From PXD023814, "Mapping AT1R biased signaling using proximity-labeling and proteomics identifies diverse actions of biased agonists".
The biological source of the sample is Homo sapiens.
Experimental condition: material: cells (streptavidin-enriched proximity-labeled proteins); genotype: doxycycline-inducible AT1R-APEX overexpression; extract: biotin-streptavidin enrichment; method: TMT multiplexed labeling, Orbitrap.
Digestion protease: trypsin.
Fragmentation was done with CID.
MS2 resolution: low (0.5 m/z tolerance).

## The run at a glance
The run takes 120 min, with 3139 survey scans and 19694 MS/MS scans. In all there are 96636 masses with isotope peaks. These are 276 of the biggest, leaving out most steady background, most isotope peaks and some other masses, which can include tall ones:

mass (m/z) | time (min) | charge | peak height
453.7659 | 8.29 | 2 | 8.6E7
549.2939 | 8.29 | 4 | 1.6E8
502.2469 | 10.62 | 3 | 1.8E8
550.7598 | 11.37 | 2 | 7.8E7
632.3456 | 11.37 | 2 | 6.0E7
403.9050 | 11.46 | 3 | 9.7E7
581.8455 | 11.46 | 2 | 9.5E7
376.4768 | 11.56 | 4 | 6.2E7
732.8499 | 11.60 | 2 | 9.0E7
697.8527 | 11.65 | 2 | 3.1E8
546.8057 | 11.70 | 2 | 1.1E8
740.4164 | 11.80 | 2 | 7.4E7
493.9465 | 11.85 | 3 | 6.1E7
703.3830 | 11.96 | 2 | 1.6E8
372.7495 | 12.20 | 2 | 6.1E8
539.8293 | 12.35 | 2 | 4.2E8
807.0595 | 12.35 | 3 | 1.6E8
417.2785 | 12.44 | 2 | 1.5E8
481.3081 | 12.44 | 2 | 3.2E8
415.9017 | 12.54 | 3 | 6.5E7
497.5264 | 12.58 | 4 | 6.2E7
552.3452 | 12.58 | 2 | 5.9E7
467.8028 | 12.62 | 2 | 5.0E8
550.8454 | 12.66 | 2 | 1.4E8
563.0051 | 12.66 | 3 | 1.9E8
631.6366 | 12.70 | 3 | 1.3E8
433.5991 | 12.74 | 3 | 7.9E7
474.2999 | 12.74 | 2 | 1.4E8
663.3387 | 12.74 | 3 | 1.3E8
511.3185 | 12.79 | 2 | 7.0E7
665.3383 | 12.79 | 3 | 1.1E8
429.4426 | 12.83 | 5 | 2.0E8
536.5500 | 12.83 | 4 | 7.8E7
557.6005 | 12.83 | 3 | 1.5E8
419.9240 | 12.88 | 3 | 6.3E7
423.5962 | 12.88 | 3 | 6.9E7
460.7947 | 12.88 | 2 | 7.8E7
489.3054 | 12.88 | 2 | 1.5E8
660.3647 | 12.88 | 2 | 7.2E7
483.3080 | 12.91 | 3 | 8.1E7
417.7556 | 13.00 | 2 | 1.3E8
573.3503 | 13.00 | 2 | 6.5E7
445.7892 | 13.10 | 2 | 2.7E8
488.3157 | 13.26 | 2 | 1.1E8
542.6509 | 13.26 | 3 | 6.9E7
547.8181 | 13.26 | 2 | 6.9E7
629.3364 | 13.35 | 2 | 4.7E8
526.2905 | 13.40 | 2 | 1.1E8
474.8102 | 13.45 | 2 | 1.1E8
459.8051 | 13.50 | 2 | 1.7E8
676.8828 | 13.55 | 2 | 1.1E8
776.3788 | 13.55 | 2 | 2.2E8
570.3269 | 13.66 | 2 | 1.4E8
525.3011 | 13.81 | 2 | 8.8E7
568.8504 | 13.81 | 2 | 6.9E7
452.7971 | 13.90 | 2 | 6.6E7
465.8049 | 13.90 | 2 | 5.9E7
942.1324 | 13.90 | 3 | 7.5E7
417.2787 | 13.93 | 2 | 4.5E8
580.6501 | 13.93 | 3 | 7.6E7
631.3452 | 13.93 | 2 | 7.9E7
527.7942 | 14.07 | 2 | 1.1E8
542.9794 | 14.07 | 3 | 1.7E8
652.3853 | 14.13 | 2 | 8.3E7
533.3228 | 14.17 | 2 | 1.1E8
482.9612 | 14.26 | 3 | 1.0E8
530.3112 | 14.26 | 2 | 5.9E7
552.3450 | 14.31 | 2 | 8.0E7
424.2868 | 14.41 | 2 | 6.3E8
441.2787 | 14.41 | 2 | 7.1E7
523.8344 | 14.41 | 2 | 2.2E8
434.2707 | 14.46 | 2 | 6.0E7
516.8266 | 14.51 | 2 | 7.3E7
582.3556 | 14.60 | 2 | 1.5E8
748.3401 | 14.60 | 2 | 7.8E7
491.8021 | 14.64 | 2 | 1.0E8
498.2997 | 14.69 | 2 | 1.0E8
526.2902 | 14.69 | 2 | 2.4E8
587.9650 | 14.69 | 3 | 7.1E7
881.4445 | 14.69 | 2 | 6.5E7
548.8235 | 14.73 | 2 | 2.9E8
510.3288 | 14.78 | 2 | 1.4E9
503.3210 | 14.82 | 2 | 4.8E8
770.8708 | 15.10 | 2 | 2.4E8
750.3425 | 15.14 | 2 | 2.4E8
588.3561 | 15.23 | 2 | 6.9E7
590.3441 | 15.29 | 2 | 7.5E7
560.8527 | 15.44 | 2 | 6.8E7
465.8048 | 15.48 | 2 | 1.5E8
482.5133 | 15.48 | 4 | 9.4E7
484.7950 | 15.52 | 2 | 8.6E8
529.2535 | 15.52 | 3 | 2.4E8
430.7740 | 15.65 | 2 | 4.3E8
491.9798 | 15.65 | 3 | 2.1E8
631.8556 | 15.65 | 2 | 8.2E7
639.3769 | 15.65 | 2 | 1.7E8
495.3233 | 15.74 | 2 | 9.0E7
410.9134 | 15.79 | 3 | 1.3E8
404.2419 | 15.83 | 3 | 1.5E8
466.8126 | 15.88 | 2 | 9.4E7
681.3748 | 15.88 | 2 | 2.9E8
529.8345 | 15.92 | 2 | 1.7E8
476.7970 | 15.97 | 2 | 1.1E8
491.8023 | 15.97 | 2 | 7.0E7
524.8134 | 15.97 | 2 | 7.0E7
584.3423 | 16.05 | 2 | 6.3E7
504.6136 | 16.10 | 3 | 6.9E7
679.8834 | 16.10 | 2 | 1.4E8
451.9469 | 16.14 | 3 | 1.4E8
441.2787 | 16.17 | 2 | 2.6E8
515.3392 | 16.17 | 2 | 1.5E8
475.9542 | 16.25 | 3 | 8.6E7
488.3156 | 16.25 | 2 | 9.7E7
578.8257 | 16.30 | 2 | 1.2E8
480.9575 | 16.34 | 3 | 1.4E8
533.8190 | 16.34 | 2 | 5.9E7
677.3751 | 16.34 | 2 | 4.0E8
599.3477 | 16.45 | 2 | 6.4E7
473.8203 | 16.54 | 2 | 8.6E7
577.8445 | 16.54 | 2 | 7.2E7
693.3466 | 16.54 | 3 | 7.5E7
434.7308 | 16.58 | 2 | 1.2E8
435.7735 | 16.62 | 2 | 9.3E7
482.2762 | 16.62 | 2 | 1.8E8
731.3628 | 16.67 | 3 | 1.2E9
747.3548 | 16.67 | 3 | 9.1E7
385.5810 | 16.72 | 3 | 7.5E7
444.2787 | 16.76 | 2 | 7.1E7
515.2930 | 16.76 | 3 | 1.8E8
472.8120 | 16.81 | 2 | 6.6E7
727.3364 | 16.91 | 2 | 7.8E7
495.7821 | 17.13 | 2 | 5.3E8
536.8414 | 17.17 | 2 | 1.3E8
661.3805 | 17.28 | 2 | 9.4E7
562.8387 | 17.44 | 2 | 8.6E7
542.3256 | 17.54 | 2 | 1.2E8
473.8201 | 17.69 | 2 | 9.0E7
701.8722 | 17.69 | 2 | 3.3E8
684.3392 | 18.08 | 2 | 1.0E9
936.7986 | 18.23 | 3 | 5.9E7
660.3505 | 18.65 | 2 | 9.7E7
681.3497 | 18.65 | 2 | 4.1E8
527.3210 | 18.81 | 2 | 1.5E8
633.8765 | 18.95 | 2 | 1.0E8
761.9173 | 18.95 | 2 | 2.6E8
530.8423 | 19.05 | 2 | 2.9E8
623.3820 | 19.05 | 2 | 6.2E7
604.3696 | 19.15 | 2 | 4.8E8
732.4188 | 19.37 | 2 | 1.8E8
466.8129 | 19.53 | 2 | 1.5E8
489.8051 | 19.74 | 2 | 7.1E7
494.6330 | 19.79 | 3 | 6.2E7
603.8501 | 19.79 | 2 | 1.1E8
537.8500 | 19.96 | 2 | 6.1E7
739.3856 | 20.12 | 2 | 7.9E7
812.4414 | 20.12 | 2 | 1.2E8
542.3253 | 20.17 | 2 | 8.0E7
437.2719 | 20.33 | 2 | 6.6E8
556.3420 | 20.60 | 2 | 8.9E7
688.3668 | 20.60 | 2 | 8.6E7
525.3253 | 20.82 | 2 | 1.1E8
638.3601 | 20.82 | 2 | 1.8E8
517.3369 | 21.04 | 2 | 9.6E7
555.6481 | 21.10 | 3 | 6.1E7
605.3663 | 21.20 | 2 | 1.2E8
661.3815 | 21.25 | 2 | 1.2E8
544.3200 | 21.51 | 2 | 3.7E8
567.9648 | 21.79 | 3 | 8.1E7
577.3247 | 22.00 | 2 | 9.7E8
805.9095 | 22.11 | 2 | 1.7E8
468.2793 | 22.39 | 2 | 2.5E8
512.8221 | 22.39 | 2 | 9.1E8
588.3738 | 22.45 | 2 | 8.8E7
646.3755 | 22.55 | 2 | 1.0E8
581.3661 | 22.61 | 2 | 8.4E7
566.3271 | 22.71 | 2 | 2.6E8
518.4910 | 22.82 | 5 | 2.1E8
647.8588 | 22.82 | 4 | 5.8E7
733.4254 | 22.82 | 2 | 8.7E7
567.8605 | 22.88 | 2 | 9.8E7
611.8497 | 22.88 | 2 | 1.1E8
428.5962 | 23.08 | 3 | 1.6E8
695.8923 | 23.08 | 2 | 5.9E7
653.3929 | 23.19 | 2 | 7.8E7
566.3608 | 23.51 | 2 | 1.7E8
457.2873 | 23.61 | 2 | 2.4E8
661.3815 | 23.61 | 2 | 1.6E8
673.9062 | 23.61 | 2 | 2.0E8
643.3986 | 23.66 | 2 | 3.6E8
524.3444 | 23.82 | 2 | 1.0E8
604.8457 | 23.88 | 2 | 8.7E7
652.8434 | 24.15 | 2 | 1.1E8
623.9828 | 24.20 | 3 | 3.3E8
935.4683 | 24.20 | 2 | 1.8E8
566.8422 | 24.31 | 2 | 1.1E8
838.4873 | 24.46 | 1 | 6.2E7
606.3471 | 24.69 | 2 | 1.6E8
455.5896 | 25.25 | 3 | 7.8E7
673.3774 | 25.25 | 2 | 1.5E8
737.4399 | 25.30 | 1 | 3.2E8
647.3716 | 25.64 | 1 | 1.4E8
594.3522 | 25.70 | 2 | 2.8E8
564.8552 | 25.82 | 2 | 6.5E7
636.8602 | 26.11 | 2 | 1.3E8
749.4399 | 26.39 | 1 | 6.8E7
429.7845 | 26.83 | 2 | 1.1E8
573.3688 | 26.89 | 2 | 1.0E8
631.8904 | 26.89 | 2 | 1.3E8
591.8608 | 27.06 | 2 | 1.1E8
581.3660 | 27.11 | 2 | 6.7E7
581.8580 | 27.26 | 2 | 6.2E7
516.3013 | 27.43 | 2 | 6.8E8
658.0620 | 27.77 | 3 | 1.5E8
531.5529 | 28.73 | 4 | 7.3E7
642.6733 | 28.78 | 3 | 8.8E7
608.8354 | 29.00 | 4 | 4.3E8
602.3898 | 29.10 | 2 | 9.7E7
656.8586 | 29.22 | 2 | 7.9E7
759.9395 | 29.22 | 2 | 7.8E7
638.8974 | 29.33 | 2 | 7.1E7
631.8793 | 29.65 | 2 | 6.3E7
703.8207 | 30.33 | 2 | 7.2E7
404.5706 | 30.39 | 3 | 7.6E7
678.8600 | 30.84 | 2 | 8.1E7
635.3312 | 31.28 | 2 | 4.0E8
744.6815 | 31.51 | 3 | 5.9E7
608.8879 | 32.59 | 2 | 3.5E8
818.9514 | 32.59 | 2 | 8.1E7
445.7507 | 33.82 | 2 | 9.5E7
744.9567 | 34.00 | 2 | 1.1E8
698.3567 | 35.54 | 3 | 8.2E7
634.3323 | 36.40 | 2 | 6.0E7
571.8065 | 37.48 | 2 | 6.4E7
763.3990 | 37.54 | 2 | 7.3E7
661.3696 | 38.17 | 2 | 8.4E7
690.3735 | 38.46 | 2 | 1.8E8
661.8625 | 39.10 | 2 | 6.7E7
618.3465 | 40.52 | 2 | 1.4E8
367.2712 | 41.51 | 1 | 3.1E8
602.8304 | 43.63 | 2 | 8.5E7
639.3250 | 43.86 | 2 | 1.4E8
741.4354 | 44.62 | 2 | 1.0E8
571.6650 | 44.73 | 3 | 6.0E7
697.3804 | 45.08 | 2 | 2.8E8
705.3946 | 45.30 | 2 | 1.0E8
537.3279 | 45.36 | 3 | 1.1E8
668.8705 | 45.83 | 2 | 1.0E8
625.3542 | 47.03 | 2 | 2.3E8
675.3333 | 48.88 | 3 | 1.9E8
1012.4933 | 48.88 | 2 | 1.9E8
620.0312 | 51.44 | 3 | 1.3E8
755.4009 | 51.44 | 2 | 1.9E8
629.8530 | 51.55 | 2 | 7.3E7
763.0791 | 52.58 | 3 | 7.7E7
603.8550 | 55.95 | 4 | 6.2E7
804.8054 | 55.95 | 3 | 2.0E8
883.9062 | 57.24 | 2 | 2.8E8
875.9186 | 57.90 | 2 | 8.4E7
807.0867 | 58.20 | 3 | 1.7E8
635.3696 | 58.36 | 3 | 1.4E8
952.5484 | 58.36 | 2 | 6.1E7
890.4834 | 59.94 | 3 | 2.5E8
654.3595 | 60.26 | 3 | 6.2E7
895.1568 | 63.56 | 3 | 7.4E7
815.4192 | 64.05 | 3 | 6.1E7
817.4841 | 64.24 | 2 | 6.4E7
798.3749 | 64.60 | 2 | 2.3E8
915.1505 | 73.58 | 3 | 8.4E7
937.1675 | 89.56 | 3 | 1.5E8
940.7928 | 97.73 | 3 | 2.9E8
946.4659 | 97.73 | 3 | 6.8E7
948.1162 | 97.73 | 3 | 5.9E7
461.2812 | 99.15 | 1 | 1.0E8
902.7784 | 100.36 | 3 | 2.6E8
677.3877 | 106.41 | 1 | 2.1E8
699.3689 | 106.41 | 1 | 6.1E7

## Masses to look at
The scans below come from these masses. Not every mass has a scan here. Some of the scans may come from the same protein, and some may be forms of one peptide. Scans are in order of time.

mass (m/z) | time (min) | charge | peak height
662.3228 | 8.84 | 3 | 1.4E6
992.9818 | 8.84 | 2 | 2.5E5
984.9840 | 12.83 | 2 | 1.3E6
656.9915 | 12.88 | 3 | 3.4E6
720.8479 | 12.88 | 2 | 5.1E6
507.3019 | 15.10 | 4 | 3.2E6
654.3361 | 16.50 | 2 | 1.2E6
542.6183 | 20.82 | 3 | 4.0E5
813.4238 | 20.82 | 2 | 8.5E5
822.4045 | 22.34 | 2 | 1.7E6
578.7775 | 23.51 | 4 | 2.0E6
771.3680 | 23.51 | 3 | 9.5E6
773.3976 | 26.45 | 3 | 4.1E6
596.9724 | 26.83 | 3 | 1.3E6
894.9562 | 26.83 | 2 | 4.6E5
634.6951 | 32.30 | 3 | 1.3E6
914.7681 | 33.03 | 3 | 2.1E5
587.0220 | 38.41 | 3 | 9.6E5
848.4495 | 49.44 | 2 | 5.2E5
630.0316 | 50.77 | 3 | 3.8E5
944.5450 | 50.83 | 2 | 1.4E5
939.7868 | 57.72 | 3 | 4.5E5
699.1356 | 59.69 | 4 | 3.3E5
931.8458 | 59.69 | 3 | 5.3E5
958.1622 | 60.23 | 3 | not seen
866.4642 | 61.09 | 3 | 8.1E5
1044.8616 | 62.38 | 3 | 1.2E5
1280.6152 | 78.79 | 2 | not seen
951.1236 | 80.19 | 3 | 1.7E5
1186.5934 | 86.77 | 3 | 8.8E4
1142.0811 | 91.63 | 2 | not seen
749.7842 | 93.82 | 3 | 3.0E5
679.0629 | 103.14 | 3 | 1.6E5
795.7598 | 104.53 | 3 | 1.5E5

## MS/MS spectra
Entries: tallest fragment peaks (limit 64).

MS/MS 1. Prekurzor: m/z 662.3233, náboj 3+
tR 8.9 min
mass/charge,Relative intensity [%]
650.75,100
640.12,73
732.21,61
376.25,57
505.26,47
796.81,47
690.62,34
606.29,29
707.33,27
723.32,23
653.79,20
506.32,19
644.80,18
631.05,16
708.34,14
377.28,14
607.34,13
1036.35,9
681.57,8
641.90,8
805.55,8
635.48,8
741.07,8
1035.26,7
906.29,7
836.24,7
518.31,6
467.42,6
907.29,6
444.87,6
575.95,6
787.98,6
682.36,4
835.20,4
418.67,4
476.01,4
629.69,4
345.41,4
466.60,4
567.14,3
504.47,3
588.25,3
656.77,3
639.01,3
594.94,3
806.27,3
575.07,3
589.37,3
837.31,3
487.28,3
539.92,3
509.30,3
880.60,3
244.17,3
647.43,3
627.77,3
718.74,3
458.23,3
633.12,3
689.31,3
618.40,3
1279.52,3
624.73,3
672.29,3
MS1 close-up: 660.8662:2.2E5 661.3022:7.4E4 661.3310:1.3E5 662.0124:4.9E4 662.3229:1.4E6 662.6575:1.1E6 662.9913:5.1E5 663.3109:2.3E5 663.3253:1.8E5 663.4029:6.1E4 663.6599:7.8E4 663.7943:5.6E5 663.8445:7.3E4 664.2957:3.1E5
Peak labels: 376.25 y1; 505.26 y2; 606.29 y3; 707.33 y4; 575.95 y8^2; 835.20 b5; 906.29 b6; 1035.26 b7; 518.31 b7^2; 640.12 b9^2; 690.62 b10^2; 805.55 b12^2; 588.25 y3-18; 689.31 y4-18; 377.28 y1 isotope; 506.32 y2 isotope; 607.34 y3 isotope; 708.34 y4 isotope
Rank 1: [TMT6plex]-M[Oxidation]QNDTAENETTEK[TMT6plex]
Confidence in the match: 99%
Other contenders: n/a
Protein: Caldesmon (CALD1, Q05682)

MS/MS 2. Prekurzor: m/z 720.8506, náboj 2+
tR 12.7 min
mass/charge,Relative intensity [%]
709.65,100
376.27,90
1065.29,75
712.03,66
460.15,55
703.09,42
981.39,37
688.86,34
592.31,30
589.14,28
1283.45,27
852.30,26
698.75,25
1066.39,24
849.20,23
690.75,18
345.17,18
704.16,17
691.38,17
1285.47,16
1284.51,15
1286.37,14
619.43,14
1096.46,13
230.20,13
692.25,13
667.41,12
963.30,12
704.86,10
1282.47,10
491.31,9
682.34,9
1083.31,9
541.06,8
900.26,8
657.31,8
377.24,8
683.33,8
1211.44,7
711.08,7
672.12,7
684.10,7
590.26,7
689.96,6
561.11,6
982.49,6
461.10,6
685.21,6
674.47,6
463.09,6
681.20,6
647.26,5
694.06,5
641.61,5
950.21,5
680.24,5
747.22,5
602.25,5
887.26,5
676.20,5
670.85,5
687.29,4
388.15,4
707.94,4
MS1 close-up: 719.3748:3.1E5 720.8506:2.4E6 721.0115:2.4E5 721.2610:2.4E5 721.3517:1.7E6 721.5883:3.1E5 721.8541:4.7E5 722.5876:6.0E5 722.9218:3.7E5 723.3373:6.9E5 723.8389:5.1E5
Peak labels: 376.27 y1; 491.31 y2; 592.31 y3; 852.30 y5; 981.39 y6; 1096.46 y7; 345.17 b1; 460.15 b2; 589.14 b3; 849.20 b5; 950.21 b6; 1065.29 b7; 963.30 y6-18; 561.11 a3; 712.03 precursor-18^2; 377.24 y1 isotope; 461.10 b2 isotope; 590.26 b3 isotope; 982.49 y6 isotope; 1066.39 b7 isotope
Rank 1: [TMT6plex]-DDEMETDK[TMT6plex]
Confidence in the match: 99%
Other contenders: n/a
Protein: Proteasome activator complex subunit 2 (PSME2, Q9UL46)

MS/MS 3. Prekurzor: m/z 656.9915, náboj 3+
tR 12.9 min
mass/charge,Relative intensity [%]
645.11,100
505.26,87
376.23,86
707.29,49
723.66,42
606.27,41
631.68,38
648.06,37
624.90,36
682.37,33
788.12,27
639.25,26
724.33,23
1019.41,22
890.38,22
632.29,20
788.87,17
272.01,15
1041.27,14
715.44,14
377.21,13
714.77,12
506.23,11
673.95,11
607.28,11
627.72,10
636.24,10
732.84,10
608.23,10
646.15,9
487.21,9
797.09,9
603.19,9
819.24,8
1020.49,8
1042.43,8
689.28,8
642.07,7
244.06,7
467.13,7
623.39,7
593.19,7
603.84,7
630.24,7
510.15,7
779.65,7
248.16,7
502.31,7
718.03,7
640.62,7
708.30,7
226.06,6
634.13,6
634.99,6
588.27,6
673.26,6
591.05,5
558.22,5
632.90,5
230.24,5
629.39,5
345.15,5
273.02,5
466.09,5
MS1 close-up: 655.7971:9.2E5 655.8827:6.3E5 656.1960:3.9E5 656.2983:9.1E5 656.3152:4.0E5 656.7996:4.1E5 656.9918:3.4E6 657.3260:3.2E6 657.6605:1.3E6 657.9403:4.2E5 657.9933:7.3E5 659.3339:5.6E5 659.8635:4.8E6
Against scan 1, the neutral mass is about 16.00 Da lighter. Shared peaks include scan 1's y1, y2, y3 and y4. Moved by the same mass, divided by the ion's charge: that scan's b5 to 819.24, b6 to 890.38, b7 to 1019.41, b7^2 to 510.15, b9^2 to 631.68.
Peak labels: 376.23 y1; 505.26 y2; 606.27 y3; 707.29 y4; 603.19 b3; 819.24 b5; 890.38 b6; 1019.41 b7; 510.15 b7^2; 631.68 b9^2; 682.37 b10^2; 732.84 b11^2; 487.21 y2-18; 588.27 y3-18; 689.28 y4-18; 558.22 b8-18^2; 673.26 b10-18^2; 377.21 y1 isotope; 506.23 y2 isotope; 607.28 y3 isotope; 708.30 y4 isotope; 1020.49 b7 isotope
Rank 1: [TMT6plex]-MQNDTAENETTEK[TMT6plex]
Confidence in the match: 99%
Other contenders: n/a
Protein: Caldesmon (CALD1, Q05682)

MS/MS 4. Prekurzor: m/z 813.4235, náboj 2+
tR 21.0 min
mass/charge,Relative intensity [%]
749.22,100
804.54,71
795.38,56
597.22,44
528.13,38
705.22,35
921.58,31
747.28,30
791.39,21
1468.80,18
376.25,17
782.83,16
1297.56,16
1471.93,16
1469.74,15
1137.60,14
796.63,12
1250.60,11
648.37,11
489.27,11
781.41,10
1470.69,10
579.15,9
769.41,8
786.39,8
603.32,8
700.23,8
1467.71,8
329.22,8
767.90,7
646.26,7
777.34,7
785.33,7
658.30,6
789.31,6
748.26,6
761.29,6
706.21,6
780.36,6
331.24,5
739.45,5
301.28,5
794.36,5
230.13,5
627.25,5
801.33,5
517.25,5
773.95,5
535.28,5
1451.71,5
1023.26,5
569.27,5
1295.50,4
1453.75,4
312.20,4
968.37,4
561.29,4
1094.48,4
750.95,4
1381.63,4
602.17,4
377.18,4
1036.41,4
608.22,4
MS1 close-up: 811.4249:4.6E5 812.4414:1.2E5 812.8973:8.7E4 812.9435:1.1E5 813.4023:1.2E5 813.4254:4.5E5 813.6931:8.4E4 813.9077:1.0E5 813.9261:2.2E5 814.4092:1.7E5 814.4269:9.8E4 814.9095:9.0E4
Peak labels: 376.25 y1; 603.32 y3; 921.58 y6; 1036.41 y7; 1137.60 y8; 569.27 y8^2; 1297.56 y9; 329.22 b1; 705.22 b4; 1250.60 b9; 301.28 a1; 489.27 b2 or y2; 804.54 precursor-18^2; 377.18 y1 isotope; 706.21 b4 isotope
Rank 1: [TMT6plex]-VC[Carbamidomethyl]TDC[Carbamidomethyl]GTNLK[TMT6plex]
Confidence in the match: 99%
Other contenders: n/a
Protein: PDZ and LIM domain protein 1 (PDLIM1, O00151)

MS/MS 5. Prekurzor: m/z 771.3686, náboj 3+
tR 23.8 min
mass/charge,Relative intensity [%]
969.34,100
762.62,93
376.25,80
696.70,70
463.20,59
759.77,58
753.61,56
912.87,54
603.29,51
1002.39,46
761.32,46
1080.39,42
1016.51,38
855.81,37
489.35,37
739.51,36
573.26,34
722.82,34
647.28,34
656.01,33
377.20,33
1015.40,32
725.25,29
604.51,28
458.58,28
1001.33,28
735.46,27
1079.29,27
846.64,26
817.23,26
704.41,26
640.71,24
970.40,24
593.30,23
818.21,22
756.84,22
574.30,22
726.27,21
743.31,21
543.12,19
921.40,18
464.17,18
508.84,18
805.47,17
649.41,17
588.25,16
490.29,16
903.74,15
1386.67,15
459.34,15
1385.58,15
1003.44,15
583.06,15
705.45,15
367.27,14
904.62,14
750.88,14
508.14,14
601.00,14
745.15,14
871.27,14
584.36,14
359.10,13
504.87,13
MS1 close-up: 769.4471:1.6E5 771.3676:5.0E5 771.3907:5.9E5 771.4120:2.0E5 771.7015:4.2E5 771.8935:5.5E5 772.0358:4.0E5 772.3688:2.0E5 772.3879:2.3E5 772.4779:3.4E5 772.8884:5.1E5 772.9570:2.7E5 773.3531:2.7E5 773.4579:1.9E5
Relative to scan 4, this peptide measures about 686.25 Da heavier. The peaks in common include that scan's y1, y3 and y6. Moved by the same mass: that scan's b1 to 1015.40 (b6 here).
Peak labels: 376.25 y1; 489.35 y2; 603.29 y3; 704.41 y4; 761.32 y5; 921.40 y6; 649.41 y9^2; 367.27 b1; 593.30 b3; 458.58 b5^2; 1015.40 b6; 508.14 b6^2; 588.25 b7^2; 696.70 b9^2; 855.81 b12^2; 912.87 b13^2; 969.34 b14^2; 359.10 y1-17; 490.29 y2 isotope; 705.45 y4 isotope
Rank 1: [TMT6plex]-HPEC[Carbamidomethyl]YVC[Carbamidomethyl]TDC[Carbamidomethyl]GTNLK[TMT6plex]
Confidence in the match: 99%
Other contenders: n/a
Protein: PDZ and LIM domain protein 1 (PDLIM1, O00151)

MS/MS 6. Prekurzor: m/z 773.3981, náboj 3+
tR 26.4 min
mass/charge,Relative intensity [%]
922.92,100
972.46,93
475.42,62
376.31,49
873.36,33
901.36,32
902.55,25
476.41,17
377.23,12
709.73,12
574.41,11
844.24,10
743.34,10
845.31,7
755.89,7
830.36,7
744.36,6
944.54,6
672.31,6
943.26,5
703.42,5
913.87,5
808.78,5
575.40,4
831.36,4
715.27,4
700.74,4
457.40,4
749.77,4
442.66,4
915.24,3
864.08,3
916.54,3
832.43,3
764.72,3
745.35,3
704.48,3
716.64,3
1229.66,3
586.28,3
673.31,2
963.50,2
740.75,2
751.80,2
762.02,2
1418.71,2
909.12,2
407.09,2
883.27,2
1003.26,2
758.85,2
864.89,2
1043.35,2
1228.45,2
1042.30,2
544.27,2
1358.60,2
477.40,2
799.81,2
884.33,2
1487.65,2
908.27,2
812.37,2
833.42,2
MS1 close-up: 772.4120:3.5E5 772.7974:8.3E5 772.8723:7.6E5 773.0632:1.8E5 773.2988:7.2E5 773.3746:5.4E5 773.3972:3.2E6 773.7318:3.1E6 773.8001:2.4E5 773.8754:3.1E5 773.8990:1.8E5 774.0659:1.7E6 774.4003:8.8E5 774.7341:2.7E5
Peak labels: 376.31 y1; 475.42 y2; 574.41 y3; 703.42 y4; 709.73 y10^2; 544.27 b3; 672.31 b5; 743.34 b6; 830.36 b7; 901.36 b8; 873.36 b15^2; 922.92 b16^2; 944.54 y6-17; 377.23 y1 isotope; 476.41 y2 isotope; 575.40 y3 isotope; 673.31 b5 isotope; 704.48 y4 isotope; 831.36 b7 isotope
Rank 1: [TMT6plex]-QADGAASAPTEEEEEVVK[TMT6plex]
Confidence in the match: 99%
Other contenders: n/a
Protein: FERM, ARHGEF and pleckstrin domain-containing protein 1 (FARP1, Q9Y4F1)

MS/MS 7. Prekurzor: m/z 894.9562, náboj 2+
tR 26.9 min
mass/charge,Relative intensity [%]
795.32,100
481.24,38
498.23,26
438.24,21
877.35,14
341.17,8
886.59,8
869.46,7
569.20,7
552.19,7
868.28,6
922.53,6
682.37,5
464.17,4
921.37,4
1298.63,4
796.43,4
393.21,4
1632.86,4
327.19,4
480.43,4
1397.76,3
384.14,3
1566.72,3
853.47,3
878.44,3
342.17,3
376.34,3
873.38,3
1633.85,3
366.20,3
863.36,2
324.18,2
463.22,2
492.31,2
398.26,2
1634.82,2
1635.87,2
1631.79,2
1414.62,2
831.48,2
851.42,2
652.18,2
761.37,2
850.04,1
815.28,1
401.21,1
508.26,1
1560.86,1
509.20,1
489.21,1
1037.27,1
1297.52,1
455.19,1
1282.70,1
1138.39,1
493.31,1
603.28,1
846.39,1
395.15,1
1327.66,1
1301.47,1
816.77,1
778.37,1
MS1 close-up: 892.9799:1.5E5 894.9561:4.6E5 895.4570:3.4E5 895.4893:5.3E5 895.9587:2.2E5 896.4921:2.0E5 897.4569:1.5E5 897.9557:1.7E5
Relative to scan 4, the neutral mass is about 163.07 Da heavier. Recurring here: that scan's y1, y3, y6 and y8^2. Shifted by that mass: that scan's b1 to 492.31 (b2 here), b4 to 868.28 (b5 here).
Peak labels: 376.34 y1; 603.28 y3; 921.37 y6; 569.20 y8^2; 393.21 b1; 492.31 b2; 868.28 b5; 464.17 a2
Rank 1: [TMT6plex]-YVC[Carbamidomethyl]TDC[Carbamidomethyl]GTNLK[TMT6plex]
Confidence in the match: 90%
Other contenders: n/a
Protein: PDZ and LIM domain protein 1 (PDLIM1, O00151)

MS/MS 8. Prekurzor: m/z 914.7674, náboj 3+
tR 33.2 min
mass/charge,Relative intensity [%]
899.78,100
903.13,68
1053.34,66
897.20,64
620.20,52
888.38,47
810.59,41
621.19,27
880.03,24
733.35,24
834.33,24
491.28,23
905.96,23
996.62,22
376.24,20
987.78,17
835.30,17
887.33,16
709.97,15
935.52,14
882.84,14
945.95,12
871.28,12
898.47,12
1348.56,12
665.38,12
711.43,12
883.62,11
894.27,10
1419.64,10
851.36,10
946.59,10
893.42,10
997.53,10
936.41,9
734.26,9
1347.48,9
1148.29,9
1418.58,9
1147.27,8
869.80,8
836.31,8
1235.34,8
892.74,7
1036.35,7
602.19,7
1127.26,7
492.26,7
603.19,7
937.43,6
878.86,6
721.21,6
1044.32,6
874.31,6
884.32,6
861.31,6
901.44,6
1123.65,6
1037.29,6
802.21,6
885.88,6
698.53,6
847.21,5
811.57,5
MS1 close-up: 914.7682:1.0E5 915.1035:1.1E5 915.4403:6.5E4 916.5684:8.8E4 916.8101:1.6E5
Peak labels: 376.24 y1; 491.28 y2; 620.20 y3; 733.35 y4; 834.33 y5; 935.52 y6; 1123.65 y8; 698.53 y11^2; 847.21 b5; 1147.27 b8; 1347.48 b10; 1418.58 b11; 709.97 b11^2; 810.59 b13^2; 602.19 y3-18; 665.38 b10-18^2; 945.95 b16-18^2; 996.62 b17-18^2; 492.26 y2 isotope; 621.19 y3 isotope; 734.26 y4 isotope; 936.41 y6 isotope
Rank 1: [TMT6plex]-DEDEENDASLANSSTTTLEDK[TMT6plex]
Confidence in the match: 99%
Other contenders: n/a
Protein: Protein PRRC2B (PRRC2B, Q5JSZ5)

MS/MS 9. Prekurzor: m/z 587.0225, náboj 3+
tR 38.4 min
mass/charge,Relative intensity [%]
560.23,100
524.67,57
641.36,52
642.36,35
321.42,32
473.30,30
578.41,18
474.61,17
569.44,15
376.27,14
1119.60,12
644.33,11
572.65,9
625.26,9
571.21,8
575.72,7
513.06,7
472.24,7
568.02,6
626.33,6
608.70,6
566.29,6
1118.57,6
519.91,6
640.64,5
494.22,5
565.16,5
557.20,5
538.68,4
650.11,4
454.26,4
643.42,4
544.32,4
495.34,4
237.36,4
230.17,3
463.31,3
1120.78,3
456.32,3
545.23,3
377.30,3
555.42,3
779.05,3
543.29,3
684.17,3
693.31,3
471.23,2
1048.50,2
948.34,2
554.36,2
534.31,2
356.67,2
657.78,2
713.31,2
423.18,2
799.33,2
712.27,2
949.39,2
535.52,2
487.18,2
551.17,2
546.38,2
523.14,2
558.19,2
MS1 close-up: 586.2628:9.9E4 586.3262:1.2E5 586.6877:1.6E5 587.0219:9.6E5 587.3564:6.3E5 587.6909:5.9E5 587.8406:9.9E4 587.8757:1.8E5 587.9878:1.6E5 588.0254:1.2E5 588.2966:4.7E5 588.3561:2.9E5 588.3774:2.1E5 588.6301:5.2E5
Peak labels: 376.27 y1; 473.30 y2; 544.32 y3; 641.36 y4; 321.42 y4^2; 356.67 y5^2; 568.02 y9^2; 554.36 b4; 625.26 b5; 474.61 b8^2; 524.67 b9^2; 1118.57 b10; 560.23 b10^2; 644.33 b12^2; 377.30 y1 isotope
Rank 1: [TMT6plex]-PGVAAPPEVAPAPK[TMT6plex]
Confidence in the match: 99%
Other contenders: n/a
Protein: Protein PRRC2C (PRRC2C, Q9Y520)

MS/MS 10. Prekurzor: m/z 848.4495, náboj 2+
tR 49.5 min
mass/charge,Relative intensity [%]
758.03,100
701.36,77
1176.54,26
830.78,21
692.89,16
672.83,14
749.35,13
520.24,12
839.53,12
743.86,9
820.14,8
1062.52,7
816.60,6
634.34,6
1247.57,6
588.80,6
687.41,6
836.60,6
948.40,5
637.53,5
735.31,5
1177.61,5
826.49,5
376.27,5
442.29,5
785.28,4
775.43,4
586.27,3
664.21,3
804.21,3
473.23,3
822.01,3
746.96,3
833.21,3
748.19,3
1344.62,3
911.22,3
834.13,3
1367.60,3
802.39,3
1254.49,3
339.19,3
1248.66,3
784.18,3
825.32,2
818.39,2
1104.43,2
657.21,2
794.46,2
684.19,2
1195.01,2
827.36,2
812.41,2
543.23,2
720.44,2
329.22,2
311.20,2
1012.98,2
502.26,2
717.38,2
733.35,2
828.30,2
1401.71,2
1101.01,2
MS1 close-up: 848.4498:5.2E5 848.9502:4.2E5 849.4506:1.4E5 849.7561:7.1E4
Peak labels: 520.24 y5; 634.34 y6; 1254.49 y11; 1367.60 y12; 329.22 b1; 442.29 b2; 543.23 b3; 948.40 b6; 1062.52 b7; 1176.54 b8; 1344.62 b10; 1401.71 b11; 502.26 y5-18; 839.53 precursor-18^2; 1177.61 b8 isotope
Rank 1: [TMT6plex]-VITNQYNNPAGLY
Confidence in the match: 99%
Other contenders: n/a
Protein: PDZ and LIM domain protein 1 (PDLIM1, O00151)

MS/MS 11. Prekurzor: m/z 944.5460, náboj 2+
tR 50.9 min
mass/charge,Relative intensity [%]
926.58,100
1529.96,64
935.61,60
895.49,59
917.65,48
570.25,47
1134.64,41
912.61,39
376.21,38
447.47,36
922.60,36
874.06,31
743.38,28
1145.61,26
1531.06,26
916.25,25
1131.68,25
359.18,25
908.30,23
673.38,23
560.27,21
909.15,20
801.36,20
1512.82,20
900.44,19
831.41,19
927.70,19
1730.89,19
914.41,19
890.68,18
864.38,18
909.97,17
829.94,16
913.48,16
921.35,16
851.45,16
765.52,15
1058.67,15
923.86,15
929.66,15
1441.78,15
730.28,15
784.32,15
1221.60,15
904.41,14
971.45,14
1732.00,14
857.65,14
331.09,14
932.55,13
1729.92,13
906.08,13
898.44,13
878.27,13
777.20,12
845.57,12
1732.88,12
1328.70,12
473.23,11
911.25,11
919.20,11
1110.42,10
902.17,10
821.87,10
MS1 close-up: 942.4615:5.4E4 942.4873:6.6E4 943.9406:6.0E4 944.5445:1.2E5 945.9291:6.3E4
Peak labels: 376.21 y1; 447.47 y2; 560.27 y3; 673.38 y4; 801.36 y5; 914.41 y6; 971.45 y7; 1058.67 y8; 1145.61 y9; 1529.96 y13; 765.52 y13^2; 359.18 b1; 743.38 b5; 917.65 b7; 1328.70 b11; 1441.78 b12; 1512.82 b13; 331.09 a1; 935.61 precursor-18^2; 1531.06 y13 isotope
Rank 1: [TMT6plex]-EPTGESSGLQLLAK[TMT6plex]
Confidence in the match: 99%
Other contenders: n/a
Protein: Cell surface hyaluronidase CEMIP2 (CEMIP2, Q9UHN6)

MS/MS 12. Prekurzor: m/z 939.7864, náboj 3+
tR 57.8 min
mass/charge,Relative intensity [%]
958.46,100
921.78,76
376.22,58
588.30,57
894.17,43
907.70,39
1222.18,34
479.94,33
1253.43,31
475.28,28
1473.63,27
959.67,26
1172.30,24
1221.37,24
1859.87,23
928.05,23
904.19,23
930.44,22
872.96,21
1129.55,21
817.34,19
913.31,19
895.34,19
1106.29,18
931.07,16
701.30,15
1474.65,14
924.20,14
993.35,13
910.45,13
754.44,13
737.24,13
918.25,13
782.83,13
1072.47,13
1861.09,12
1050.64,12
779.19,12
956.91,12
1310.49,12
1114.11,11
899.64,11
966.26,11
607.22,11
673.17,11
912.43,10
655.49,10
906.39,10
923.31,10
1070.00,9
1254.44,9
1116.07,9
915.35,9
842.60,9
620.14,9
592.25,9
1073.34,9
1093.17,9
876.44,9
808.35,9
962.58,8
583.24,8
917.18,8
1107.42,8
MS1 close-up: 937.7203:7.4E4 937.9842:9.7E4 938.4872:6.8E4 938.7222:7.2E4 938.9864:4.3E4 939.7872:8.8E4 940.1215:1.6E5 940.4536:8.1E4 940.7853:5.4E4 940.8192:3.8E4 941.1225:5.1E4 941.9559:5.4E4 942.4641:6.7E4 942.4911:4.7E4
Peak labels: 376.22 y1; 475.28 y2; 588.30 y3; 701.30 y4; 958.46 y6; 479.94 y6^2; 1072.47 y7; 1129.55 y8; 673.17 y10^2; 754.44 y11^2; 782.83 y12^2; 962.58 y15^2; 779.19 b5; 894.17 b6; 1106.29 b8; 1253.43 b9; 1310.49 b10; 1473.63 b11; 737.24 b11^2; 930.44 b15^2; 1172.30 b19^2; 1221.37 b20^2; 921.78 b15-18^2; 895.34 b6 isotope; 1073.34 y7 isotope; 1107.42 b8 isotope; 1254.44 b9 isotope; 1474.65 b11 isotope
Rank 1: [TMT6plex]-C[Carbamidomethyl]SGMNDPDFGYSQGNPC[Carbamidomethyl]ILVK[TMT6plex]
Confidence in the match: 99%
Other contenders: n/a
Protein: Sodium/potassium-transporting ATPase subunit beta-3 (ATP1B3, P54709)

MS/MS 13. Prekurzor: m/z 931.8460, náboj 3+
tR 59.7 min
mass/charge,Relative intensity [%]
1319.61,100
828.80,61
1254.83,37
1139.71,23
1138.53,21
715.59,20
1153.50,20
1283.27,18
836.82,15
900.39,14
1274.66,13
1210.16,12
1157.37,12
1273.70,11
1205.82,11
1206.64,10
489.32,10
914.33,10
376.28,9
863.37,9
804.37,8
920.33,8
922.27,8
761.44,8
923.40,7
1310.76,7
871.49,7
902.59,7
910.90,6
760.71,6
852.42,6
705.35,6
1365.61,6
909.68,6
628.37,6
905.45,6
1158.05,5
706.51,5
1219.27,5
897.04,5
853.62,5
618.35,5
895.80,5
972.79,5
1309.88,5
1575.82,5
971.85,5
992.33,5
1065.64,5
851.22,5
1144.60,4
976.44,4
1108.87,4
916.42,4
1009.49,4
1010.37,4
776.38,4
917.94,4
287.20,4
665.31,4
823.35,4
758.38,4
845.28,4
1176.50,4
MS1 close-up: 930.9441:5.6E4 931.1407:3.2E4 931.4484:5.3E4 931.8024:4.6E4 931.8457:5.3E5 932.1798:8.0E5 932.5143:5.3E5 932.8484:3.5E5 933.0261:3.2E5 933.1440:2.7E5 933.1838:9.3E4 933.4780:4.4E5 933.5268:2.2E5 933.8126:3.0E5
Peak labels: 376.28 y1; 489.32 y2; 618.35 y3; 705.35 y4; 776.38 y5; 863.37 y6; 976.44 y7; 1273.70 y10; 715.59 y11^2; 828.80 y13^2; 1157.37 y19^2; 1205.82 y20^2; 804.37 y20^3; 836.82 y21^3; 287.20 b1; 665.31 b5; 1138.53 b9; 1153.50 b20^2; 758.38 y5-18; 900.39 b15-18^2
Rank 1: [TMT6plex]-GPPPSWASEPERPSILSASELK[TMT6plex]
Confidence in the match: 99%
Other contenders: n/a
Protein: Protein PRRC2C (PRRC2C, Q9Y520)

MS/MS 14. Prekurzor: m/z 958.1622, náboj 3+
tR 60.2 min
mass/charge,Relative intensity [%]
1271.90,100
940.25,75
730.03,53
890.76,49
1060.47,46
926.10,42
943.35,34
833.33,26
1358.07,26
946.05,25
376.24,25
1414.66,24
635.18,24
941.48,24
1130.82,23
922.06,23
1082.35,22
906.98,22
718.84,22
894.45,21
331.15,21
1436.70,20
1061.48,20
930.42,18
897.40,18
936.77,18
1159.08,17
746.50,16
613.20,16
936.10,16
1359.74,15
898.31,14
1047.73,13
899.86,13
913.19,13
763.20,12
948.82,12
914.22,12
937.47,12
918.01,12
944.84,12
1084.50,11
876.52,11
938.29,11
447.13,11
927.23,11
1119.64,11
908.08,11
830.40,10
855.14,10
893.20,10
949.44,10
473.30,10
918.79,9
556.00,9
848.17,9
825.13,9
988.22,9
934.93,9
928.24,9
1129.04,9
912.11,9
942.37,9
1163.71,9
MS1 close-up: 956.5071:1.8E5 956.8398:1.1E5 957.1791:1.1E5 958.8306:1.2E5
Peak labels: 376.24 y1; 447.13 y2; 635.18 y4; 763.20 y5; 876.52 y6; 1060.47 y8; 1082.35 y17^2; 1130.82 y18^2; 1159.08 y19^2; 1271.90 y21^2; 331.15 b1; 613.20 b4; 833.33 b13^2; 906.98 b14^2; 1119.64 b18^2; 718.84 y11^2 or b11^2; 1436.70 y11 or b11; 1061.48 y8 isotope
Rank 1: [TMT6plex]-TPQGPPEIYSDTQFPSLQSTAK[TMT6plex] with a sodium ion in place of a proton (+21.982 Da); the site is not settled
Confidence in the match: 90%
Other contenders: n/a
Protein: Protein CDV3 homolog (CDV3, Q9UKY7)

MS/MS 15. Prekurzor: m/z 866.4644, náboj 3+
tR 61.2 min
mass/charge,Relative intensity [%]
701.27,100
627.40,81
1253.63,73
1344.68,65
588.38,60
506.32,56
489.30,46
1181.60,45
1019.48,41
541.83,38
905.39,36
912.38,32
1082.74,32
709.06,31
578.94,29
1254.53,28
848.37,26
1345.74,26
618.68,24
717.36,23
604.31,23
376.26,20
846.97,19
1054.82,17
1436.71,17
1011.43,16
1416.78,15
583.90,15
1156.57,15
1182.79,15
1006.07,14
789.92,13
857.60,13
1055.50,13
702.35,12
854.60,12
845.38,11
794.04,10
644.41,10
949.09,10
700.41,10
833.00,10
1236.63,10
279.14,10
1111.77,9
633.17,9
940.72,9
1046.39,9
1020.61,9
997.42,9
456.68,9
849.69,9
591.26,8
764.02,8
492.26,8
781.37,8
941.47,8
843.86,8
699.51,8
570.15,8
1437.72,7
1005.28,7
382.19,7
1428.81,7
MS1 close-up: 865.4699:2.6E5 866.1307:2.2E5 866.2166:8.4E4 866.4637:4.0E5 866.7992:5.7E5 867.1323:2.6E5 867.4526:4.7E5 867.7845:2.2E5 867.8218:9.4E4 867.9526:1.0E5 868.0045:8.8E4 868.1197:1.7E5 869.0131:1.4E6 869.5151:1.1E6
Peak labels: 376.26 y1; 489.30 y2; 604.31 y3; 717.36 y4; 848.37 y5; 905.39 y6; 1019.48 y7; 1156.57 y8; 578.94 y8^2; 1253.63 y9; 627.40 y9^2; 1416.78 y10; 794.04 y12^2; 843.86 y13^2; 949.09 y15^2; 633.17 y15^3; 588.38 b3; 701.27 b4; 912.38 b6; 456.68 b6^2; 1011.43 b7; 541.83 b8^2; 1181.60 b9; 591.26 b9^2; 1344.68 b10; 789.92 b12^2; 846.97 b13^2; 997.42 b16^2; 1055.50 b17^2; 1111.77 b18^2; 699.51 y4-18; 1236.63 y9-17; 570.15 b3-18; 506.32 b7^2 or y11^3; 700.41 y4-17 or y10-17^2; 709.06 y10^2 or y17^3; 702.35 b4 isotope; 1020.61 y7 isotope; 1182.79 b9 isotope; 1254.53 y9 isotope; 1345.74 b10 isotope
Rank 1: [TMT6plex]-NEDIPNVAVYPHNGMIDLK[TMT6plex]
Confidence in the match: 99%
Other contenders: n/a
Protein: Sodium/potassium-transporting ATPase subunit beta-3 (ATP1B3, P54709)

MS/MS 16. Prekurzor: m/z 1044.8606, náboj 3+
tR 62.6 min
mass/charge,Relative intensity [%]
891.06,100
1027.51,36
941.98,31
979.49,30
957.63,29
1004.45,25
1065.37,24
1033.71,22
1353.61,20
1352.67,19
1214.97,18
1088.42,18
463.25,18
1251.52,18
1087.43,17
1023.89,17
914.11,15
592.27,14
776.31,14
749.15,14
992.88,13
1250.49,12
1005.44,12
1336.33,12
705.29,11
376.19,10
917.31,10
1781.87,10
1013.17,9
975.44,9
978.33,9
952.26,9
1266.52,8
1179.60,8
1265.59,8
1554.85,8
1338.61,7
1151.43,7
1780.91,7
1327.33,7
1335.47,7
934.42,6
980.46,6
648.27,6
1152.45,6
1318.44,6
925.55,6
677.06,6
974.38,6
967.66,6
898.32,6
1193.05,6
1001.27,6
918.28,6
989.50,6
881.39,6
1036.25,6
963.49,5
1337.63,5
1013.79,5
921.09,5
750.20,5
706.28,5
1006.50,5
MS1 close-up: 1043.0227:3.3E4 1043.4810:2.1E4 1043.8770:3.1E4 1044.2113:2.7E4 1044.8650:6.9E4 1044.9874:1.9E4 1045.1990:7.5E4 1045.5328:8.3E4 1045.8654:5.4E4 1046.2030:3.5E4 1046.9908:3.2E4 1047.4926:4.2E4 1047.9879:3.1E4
Peak labels: 376.19 y1; 463.25 y2; 592.27 y3; 705.29 y4; 776.31 y5; 1004.45 y7; 1151.43 y8; 1265.59 y9; 1352.67 y10; 898.32 y14^2; 941.98 y15^2; 1023.89 y16^2; 1193.05 y20^2; 749.15 b4; 917.31 b6; 974.38 b7; 1087.43 b8; 1250.49 b9; 1337.63 b10; 1780.91 b14; 891.06 b14^2; 934.42 b15^2; 1065.37 b17^2; 1214.97 b20^2; 925.55 b15-18^2; 706.28 y4 isotope; 750.20 b4 isotope; 918.28 b6 isotope; 1005.44 y7 isotope; 1353.61 y10 isotope
Rank 1: [TMT6plex]-QYNNPAGLYSSENISNFNNALESK[TMT6plex]
Confidence in the match: 99%
Other contenders: n/a
Protein: PDZ and LIM domain protein 1 (PDLIM1, O00151)

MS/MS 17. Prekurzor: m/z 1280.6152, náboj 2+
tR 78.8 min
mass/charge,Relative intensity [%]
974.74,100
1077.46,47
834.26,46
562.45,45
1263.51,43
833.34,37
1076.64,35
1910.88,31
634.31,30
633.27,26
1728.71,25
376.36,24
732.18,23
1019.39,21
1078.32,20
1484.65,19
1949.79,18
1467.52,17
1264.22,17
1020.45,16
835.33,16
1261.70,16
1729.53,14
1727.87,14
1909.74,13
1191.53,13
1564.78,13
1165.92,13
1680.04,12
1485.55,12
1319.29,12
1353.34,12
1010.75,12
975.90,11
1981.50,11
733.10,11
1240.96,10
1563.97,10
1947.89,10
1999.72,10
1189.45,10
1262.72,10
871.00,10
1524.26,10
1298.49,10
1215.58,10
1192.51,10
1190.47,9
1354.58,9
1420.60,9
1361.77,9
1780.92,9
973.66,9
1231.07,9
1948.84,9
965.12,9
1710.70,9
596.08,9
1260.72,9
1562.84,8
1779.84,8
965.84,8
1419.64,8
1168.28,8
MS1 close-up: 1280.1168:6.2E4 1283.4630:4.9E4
Peak labels: no ion series assigned
Rank 1: unknown

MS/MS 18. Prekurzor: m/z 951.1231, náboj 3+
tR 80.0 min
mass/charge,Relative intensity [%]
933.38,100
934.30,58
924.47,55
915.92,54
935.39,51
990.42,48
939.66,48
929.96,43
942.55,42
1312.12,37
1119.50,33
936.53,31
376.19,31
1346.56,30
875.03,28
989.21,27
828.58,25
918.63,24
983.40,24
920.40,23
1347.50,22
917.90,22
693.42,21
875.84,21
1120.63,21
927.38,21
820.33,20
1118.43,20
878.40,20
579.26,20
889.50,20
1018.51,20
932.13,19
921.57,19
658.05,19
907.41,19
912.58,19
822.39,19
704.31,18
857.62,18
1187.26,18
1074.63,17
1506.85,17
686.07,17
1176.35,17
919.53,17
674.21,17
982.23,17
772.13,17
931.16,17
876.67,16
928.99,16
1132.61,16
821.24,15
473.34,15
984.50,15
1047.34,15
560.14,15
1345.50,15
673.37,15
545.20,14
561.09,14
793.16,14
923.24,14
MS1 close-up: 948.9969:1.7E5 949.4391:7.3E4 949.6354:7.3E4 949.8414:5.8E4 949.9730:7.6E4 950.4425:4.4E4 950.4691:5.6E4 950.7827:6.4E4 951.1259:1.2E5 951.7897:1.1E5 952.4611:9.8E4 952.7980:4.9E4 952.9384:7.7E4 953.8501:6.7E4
Peak labels: 822.39 y7; 982.23 y8; 1119.50 y9; 1345.50 y11; 1074.63 y18^2; 704.31 b4; 1118.43 b8; 1506.85 b11; 1187.26 b18^2; 673.37 y11^2 or y6-18; 1120.63 y9 isotope
Rank 1: [TMT6plex]-ILFTDDIAC[Carbamidomethyl]IN[Deamidated]PEHC[Carbamidomethyl]MLVC[Carbamidomethyl]GSR
Confidence in the match: 65%
Other contenders: none of these (prob. 35%)
Protein: Sodium/myo-inositol cotransporter (SLC5A3, P53794), if the peptide is right

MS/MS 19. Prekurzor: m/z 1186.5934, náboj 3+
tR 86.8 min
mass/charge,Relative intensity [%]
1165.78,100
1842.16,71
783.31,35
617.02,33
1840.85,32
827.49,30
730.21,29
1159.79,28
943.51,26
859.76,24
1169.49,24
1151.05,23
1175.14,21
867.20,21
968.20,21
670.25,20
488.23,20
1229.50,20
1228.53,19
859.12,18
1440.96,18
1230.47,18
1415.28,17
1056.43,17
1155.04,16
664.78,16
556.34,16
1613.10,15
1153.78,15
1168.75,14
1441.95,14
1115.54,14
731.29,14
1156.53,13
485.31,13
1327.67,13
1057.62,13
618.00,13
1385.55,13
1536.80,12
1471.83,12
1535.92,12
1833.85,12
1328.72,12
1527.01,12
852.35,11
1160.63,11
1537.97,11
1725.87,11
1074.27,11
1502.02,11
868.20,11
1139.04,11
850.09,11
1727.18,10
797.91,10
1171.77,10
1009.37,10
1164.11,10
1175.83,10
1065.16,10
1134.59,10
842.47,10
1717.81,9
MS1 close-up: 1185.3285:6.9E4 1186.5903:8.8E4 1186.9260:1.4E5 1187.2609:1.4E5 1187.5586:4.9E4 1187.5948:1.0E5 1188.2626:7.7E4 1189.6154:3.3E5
Peak labels: 488.23 y4; 617.02 y5; 730.21 y6; 867.20 y7; 968.20 y8; 1115.54 y9; 1229.50 y10; 859.76 y15^2; 1009.37 y18^2; 1165.78 y21^2; 1502.02 y27^2; 485.31 b3; 556.34 b4; 670.25 b5; 783.31 b6; 943.51 b7; 1056.43 b8; 1228.53 b10; 1327.67 b11; 1725.87 b15; 1840.85 b16; 1535.92 b27^2; 618.00 y5 isotope; 731.29 y6 isotope; 868.20 y7 isotope; 1057.62 b8 isotope; 1230.47 y10 isotope; 1328.72 b11 isotope
Rank 1: [TMT6plex]-AALANLC[Carbamidomethyl]IGDVITAIDGENTSNM[Oxidation]THLEAQNR
Confidence in the match: 99%
Other contenders: n/a
Protein: PDZ and LIM domain protein 1 (PDLIM1, O00151)

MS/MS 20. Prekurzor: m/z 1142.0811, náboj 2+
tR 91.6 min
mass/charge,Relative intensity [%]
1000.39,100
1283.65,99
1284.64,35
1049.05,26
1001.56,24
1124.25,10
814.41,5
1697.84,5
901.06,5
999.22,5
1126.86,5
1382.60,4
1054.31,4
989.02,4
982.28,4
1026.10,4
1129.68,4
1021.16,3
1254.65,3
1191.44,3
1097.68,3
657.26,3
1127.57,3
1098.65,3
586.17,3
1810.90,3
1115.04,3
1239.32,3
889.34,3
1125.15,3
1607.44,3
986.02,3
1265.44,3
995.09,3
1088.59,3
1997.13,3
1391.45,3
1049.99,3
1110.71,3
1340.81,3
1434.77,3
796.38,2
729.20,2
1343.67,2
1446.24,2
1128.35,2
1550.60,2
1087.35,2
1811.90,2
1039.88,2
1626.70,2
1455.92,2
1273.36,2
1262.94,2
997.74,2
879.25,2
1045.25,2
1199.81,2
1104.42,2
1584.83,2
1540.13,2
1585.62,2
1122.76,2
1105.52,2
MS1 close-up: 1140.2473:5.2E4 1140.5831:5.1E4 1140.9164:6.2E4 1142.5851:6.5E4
Peak labels: 586.17 y6; 1283.65 y12; 1382.60 y13; 1626.70 y15; 657.26 b4; 1584.83 b12; 1697.84 b13; 1810.90 b14; 1049.05 b17^2; 1000.39 y10 or b7; 1284.64 y12 isotope; 1811.90 b14 isotope
Rank 1: [TMT6plex]-NPTDEDVPWPGFILGQTPA
Confidence in the match: 75%
Other contenders: none of these (prob. 25%)
Protein: Sodium/myo-inositol cotransporter (SLC5A3, P53794), if the peptide is right

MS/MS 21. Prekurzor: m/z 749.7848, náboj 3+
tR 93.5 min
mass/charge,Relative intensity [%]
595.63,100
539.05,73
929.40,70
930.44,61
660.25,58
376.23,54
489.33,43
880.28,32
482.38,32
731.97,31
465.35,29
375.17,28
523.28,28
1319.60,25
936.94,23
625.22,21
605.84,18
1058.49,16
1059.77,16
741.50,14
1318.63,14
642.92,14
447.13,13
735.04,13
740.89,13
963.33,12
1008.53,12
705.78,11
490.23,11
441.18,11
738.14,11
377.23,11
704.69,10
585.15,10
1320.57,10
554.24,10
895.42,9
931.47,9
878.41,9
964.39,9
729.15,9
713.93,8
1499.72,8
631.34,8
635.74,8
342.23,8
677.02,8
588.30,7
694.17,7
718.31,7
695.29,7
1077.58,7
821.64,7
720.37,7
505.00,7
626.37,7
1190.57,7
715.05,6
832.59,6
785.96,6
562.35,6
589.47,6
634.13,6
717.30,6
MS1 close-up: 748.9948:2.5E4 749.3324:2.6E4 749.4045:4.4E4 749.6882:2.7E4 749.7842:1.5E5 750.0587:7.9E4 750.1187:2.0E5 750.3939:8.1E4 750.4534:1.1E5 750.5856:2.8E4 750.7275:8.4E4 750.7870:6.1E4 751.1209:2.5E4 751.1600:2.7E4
Peak labels: 376.23 y1; 489.33 y2; 588.30 y3; 717.30 y4; 832.59 y5; 929.40 y6; 465.35 y6^2; 1058.49 y7; 642.92 y9^2; 713.93 y11^2; 625.22 b4; 963.33 b8; 482.38 b8^2; 539.05 b9^2; 595.63 b10^2; 1318.63 b11; 660.25 b11^2; 880.28 b15^2; 936.94 b16^2; 377.23 y1 isotope; 490.23 y2 isotope; 626.37 b4 isotope; 964.39 b8 isotope
Rank 1: [TMT6plex]-PQGIPVAALLEPDEVLK[TMT6plex]
Confidence in the match: 99%
Other contenders: n/a
Protein: Gem-associated protein 4 (GEMIN4, P57678)

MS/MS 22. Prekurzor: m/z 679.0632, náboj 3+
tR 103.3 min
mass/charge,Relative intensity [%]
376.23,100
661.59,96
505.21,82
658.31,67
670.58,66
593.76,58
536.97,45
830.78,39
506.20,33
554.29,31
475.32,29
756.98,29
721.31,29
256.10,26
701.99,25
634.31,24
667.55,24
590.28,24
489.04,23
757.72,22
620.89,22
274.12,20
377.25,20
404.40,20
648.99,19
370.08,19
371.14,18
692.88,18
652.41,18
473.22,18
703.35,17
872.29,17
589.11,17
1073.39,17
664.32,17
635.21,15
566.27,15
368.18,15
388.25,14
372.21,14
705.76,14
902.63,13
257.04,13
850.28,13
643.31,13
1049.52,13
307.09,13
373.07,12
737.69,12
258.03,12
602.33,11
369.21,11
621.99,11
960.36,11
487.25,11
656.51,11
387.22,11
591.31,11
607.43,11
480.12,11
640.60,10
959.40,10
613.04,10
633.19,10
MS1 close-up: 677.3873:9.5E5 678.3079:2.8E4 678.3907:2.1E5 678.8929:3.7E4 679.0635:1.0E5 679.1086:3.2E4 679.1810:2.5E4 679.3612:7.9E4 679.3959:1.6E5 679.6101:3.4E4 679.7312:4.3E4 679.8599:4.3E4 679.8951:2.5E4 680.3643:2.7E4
Peak labels: 376.23 y1; 505.21 y2; 634.31 y3; 721.31 y4; 850.28 y5; 667.55 y9^2; 959.40 b6; 536.97 b7^2; 593.76 b8^2; 658.31 b9^2; 830.78 b12^2; 487.25 y2-18; 703.35 y4-18; 506.20 y2 isotope
Rank 1: [TMT6plex]-FLVLQEILESEEK[TMT6plex]
Confidence in the match: 99%
Other contenders: n/a
Protein: PDZ and LIM domain protein 1 (PDLIM1, O00151)

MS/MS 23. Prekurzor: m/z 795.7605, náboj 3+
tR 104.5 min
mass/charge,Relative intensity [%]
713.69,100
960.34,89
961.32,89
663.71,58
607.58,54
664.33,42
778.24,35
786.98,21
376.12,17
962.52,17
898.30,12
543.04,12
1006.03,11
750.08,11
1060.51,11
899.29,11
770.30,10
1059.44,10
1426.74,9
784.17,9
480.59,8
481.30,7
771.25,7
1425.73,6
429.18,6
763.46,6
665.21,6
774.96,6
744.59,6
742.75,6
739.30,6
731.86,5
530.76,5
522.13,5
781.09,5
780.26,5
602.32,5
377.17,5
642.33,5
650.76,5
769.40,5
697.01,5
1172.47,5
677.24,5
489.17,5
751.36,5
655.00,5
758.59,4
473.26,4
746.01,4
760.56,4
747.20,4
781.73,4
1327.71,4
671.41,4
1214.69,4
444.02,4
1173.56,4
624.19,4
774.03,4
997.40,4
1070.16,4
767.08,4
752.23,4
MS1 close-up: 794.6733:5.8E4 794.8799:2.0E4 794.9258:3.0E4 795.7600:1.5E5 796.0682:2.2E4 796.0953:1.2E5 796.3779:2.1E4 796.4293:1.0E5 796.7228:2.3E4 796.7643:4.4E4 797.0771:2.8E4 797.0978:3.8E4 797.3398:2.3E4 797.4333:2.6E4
Peak labels: 522.13 y4; 750.08 y6; 376.12 y6^2; 960.34 y8; 480.59 y8^2; 1059.44 y9; 1172.47 y10; 770.30 b5; 898.30 b6; 663.71 b9^2; 1425.73 b10; 713.69 b10^2; 1006.03 b15^2; 624.19 b4-18; 771.25 b5 isotope; 1173.56 y10 isotope
Rank 1: [TMT6plex]-SDPLQQWELVPIEVFEAR
Confidence in the match: 90%
Other contenders: n/a
Protein: Myotubularin-related protein 5 (SBF1, O95248)

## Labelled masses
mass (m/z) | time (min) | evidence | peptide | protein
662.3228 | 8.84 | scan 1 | [TMT6plex]-M[Oxidation]QNDTAENETTEK[TMT6plex] | CALD1
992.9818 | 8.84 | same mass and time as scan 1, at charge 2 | [TMT6plex]-M[Oxidation]QNDTAENETTEK[TMT6plex] | CALD1
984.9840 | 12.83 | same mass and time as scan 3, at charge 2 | [TMT6plex]-MQNDTAENETTEK[TMT6plex] | CALD1
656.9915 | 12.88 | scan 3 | [TMT6plex]-MQNDTAENETTEK[TMT6plex] | CALD1
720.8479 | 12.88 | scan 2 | [TMT6plex]-DDEMETDK[TMT6plex] | PSME2
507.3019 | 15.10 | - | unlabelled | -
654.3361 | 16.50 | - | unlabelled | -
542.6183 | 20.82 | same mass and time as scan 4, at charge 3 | [TMT6plex]-VC[Carbamidomethyl]TDC[Carbamidomethyl]GTNLK[TMT6plex] | PDLIM1
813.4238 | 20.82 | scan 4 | [TMT6plex]-VC[Carbamidomethyl]TDC[Carbamidomethyl]GTNLK[TMT6plex] | PDLIM1
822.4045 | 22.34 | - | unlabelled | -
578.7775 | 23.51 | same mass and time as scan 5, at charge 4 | [TMT6plex]-HPEC[Carbamidomethyl]YVC[Carbamidomethyl]TDC[Carbamidomethyl]GTNLK[TMT6plex] | PDLIM1
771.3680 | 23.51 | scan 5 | [TMT6plex]-HPEC[Carbamidomethyl]YVC[Carbamidomethyl]TDC[Carbamidomethyl]GTNLK[TMT6plex] | PDLIM1
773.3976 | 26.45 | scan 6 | [TMT6plex]-QADGAASAPTEEEEEVVK[TMT6plex] | FARP1
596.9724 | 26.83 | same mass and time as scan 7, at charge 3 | [TMT6plex]-YVC[Carbamidomethyl]TDC[Carbamidomethyl]GTNLK[TMT6plex] | PDLIM1
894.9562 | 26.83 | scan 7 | [TMT6plex]-YVC[Carbamidomethyl]TDC[Carbamidomethyl]GTNLK[TMT6plex] | PDLIM1
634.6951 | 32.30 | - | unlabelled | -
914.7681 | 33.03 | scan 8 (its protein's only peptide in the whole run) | [TMT6plex]-DEDEENDASLANSSTTTLEDK[TMT6plex] | PRRC2B (rests on one peptide)
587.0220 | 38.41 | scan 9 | [TMT6plex]-PGVAAPPEVAPAPK[TMT6plex] | PRRC2C
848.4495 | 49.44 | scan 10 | [TMT6plex]-VITNQYNNPAGLY | PDLIM1
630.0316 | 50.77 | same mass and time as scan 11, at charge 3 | [TMT6plex]-EPTGESSGLQLLAK[TMT6plex] | CEMIP2
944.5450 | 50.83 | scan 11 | [TMT6plex]-EPTGESSGLQLLAK[TMT6plex] | CEMIP2
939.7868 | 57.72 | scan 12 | [TMT6plex]-C[Carbamidomethyl]SGMNDPDFGYSQGNPC[Carbamidomethyl]ILVK[TMT6plex] | ATP1B3
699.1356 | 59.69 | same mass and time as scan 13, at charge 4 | [TMT6plex]-GPPPSWASEPERPSILSASELK[TMT6plex] | PRRC2C
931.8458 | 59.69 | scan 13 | [TMT6plex]-GPPPSWASEPERPSILSASELK[TMT6plex] | PRRC2C
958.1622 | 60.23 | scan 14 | [TMT6plex]-TPQGPPEIYSDTQFPSLQSTAK[TMT6plex] with a sodium ion in place of a proton (+21.982 Da) (unlocalised) | CDV3
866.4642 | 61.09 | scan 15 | [TMT6plex]-NEDIPNVAVYPHNGMIDLK[TMT6plex] | ATP1B3
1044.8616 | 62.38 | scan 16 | [TMT6plex]-QYNNPAGLYSSENISNFNNALESK[TMT6plex] | PDLIM1
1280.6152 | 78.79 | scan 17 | unlabelled | -
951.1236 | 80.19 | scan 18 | [TMT6plex]-ILFTDDIAC[Carbamidomethyl]IN[Deamidated]PEHC[Carbamidomethyl]MLVC[Carbamidomethyl]GSR (uncertain) | SLC5A3, if the peptide is right
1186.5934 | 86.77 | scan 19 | [TMT6plex]-AALANLC[Carbamidomethyl]IGDVITAIDGENTSNM[Oxidation]THLEAQNR | PDLIM1
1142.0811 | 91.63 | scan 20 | [TMT6plex]-NPTDEDVPWPGFILGQTPA (uncertain) | SLC5A3, if the peptide is right
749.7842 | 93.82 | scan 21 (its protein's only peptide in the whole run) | [TMT6plex]-PQGIPVAALLEPDEVLK[TMT6plex] | GEMIN4 (rests on one peptide)
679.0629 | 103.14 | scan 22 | [TMT6plex]-FLVLQEILESEEK[TMT6plex] | PDLIM1
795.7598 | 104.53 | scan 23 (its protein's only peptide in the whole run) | [TMT6plex]-SDPLQQWELVPIEVFEAR | SBF1 (rests on one peptide)

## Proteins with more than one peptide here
- Scans 4, 5, 7, 10, 16, 19 and 22: 7 peptides of PDZ and LIM domain protein 1 (PDLIM1, O00151). These scans cover residues 39-69, 139-166, 216-228 and 280-294 of its 329 residues.
- Scans 9 and 13: 2 peptides of Protein PRRC2C (PRRC2C, Q9Y520). These scans cover residues 106-119 and 282-303 of its 2896 residues.
- Scans 12 and 15: 2 peptides of Sodium/potassium-transporting ATPase subunit beta-3 (ATP1B3, P54709). These scans cover residues 154-174 and 195-213 of its 279 residues.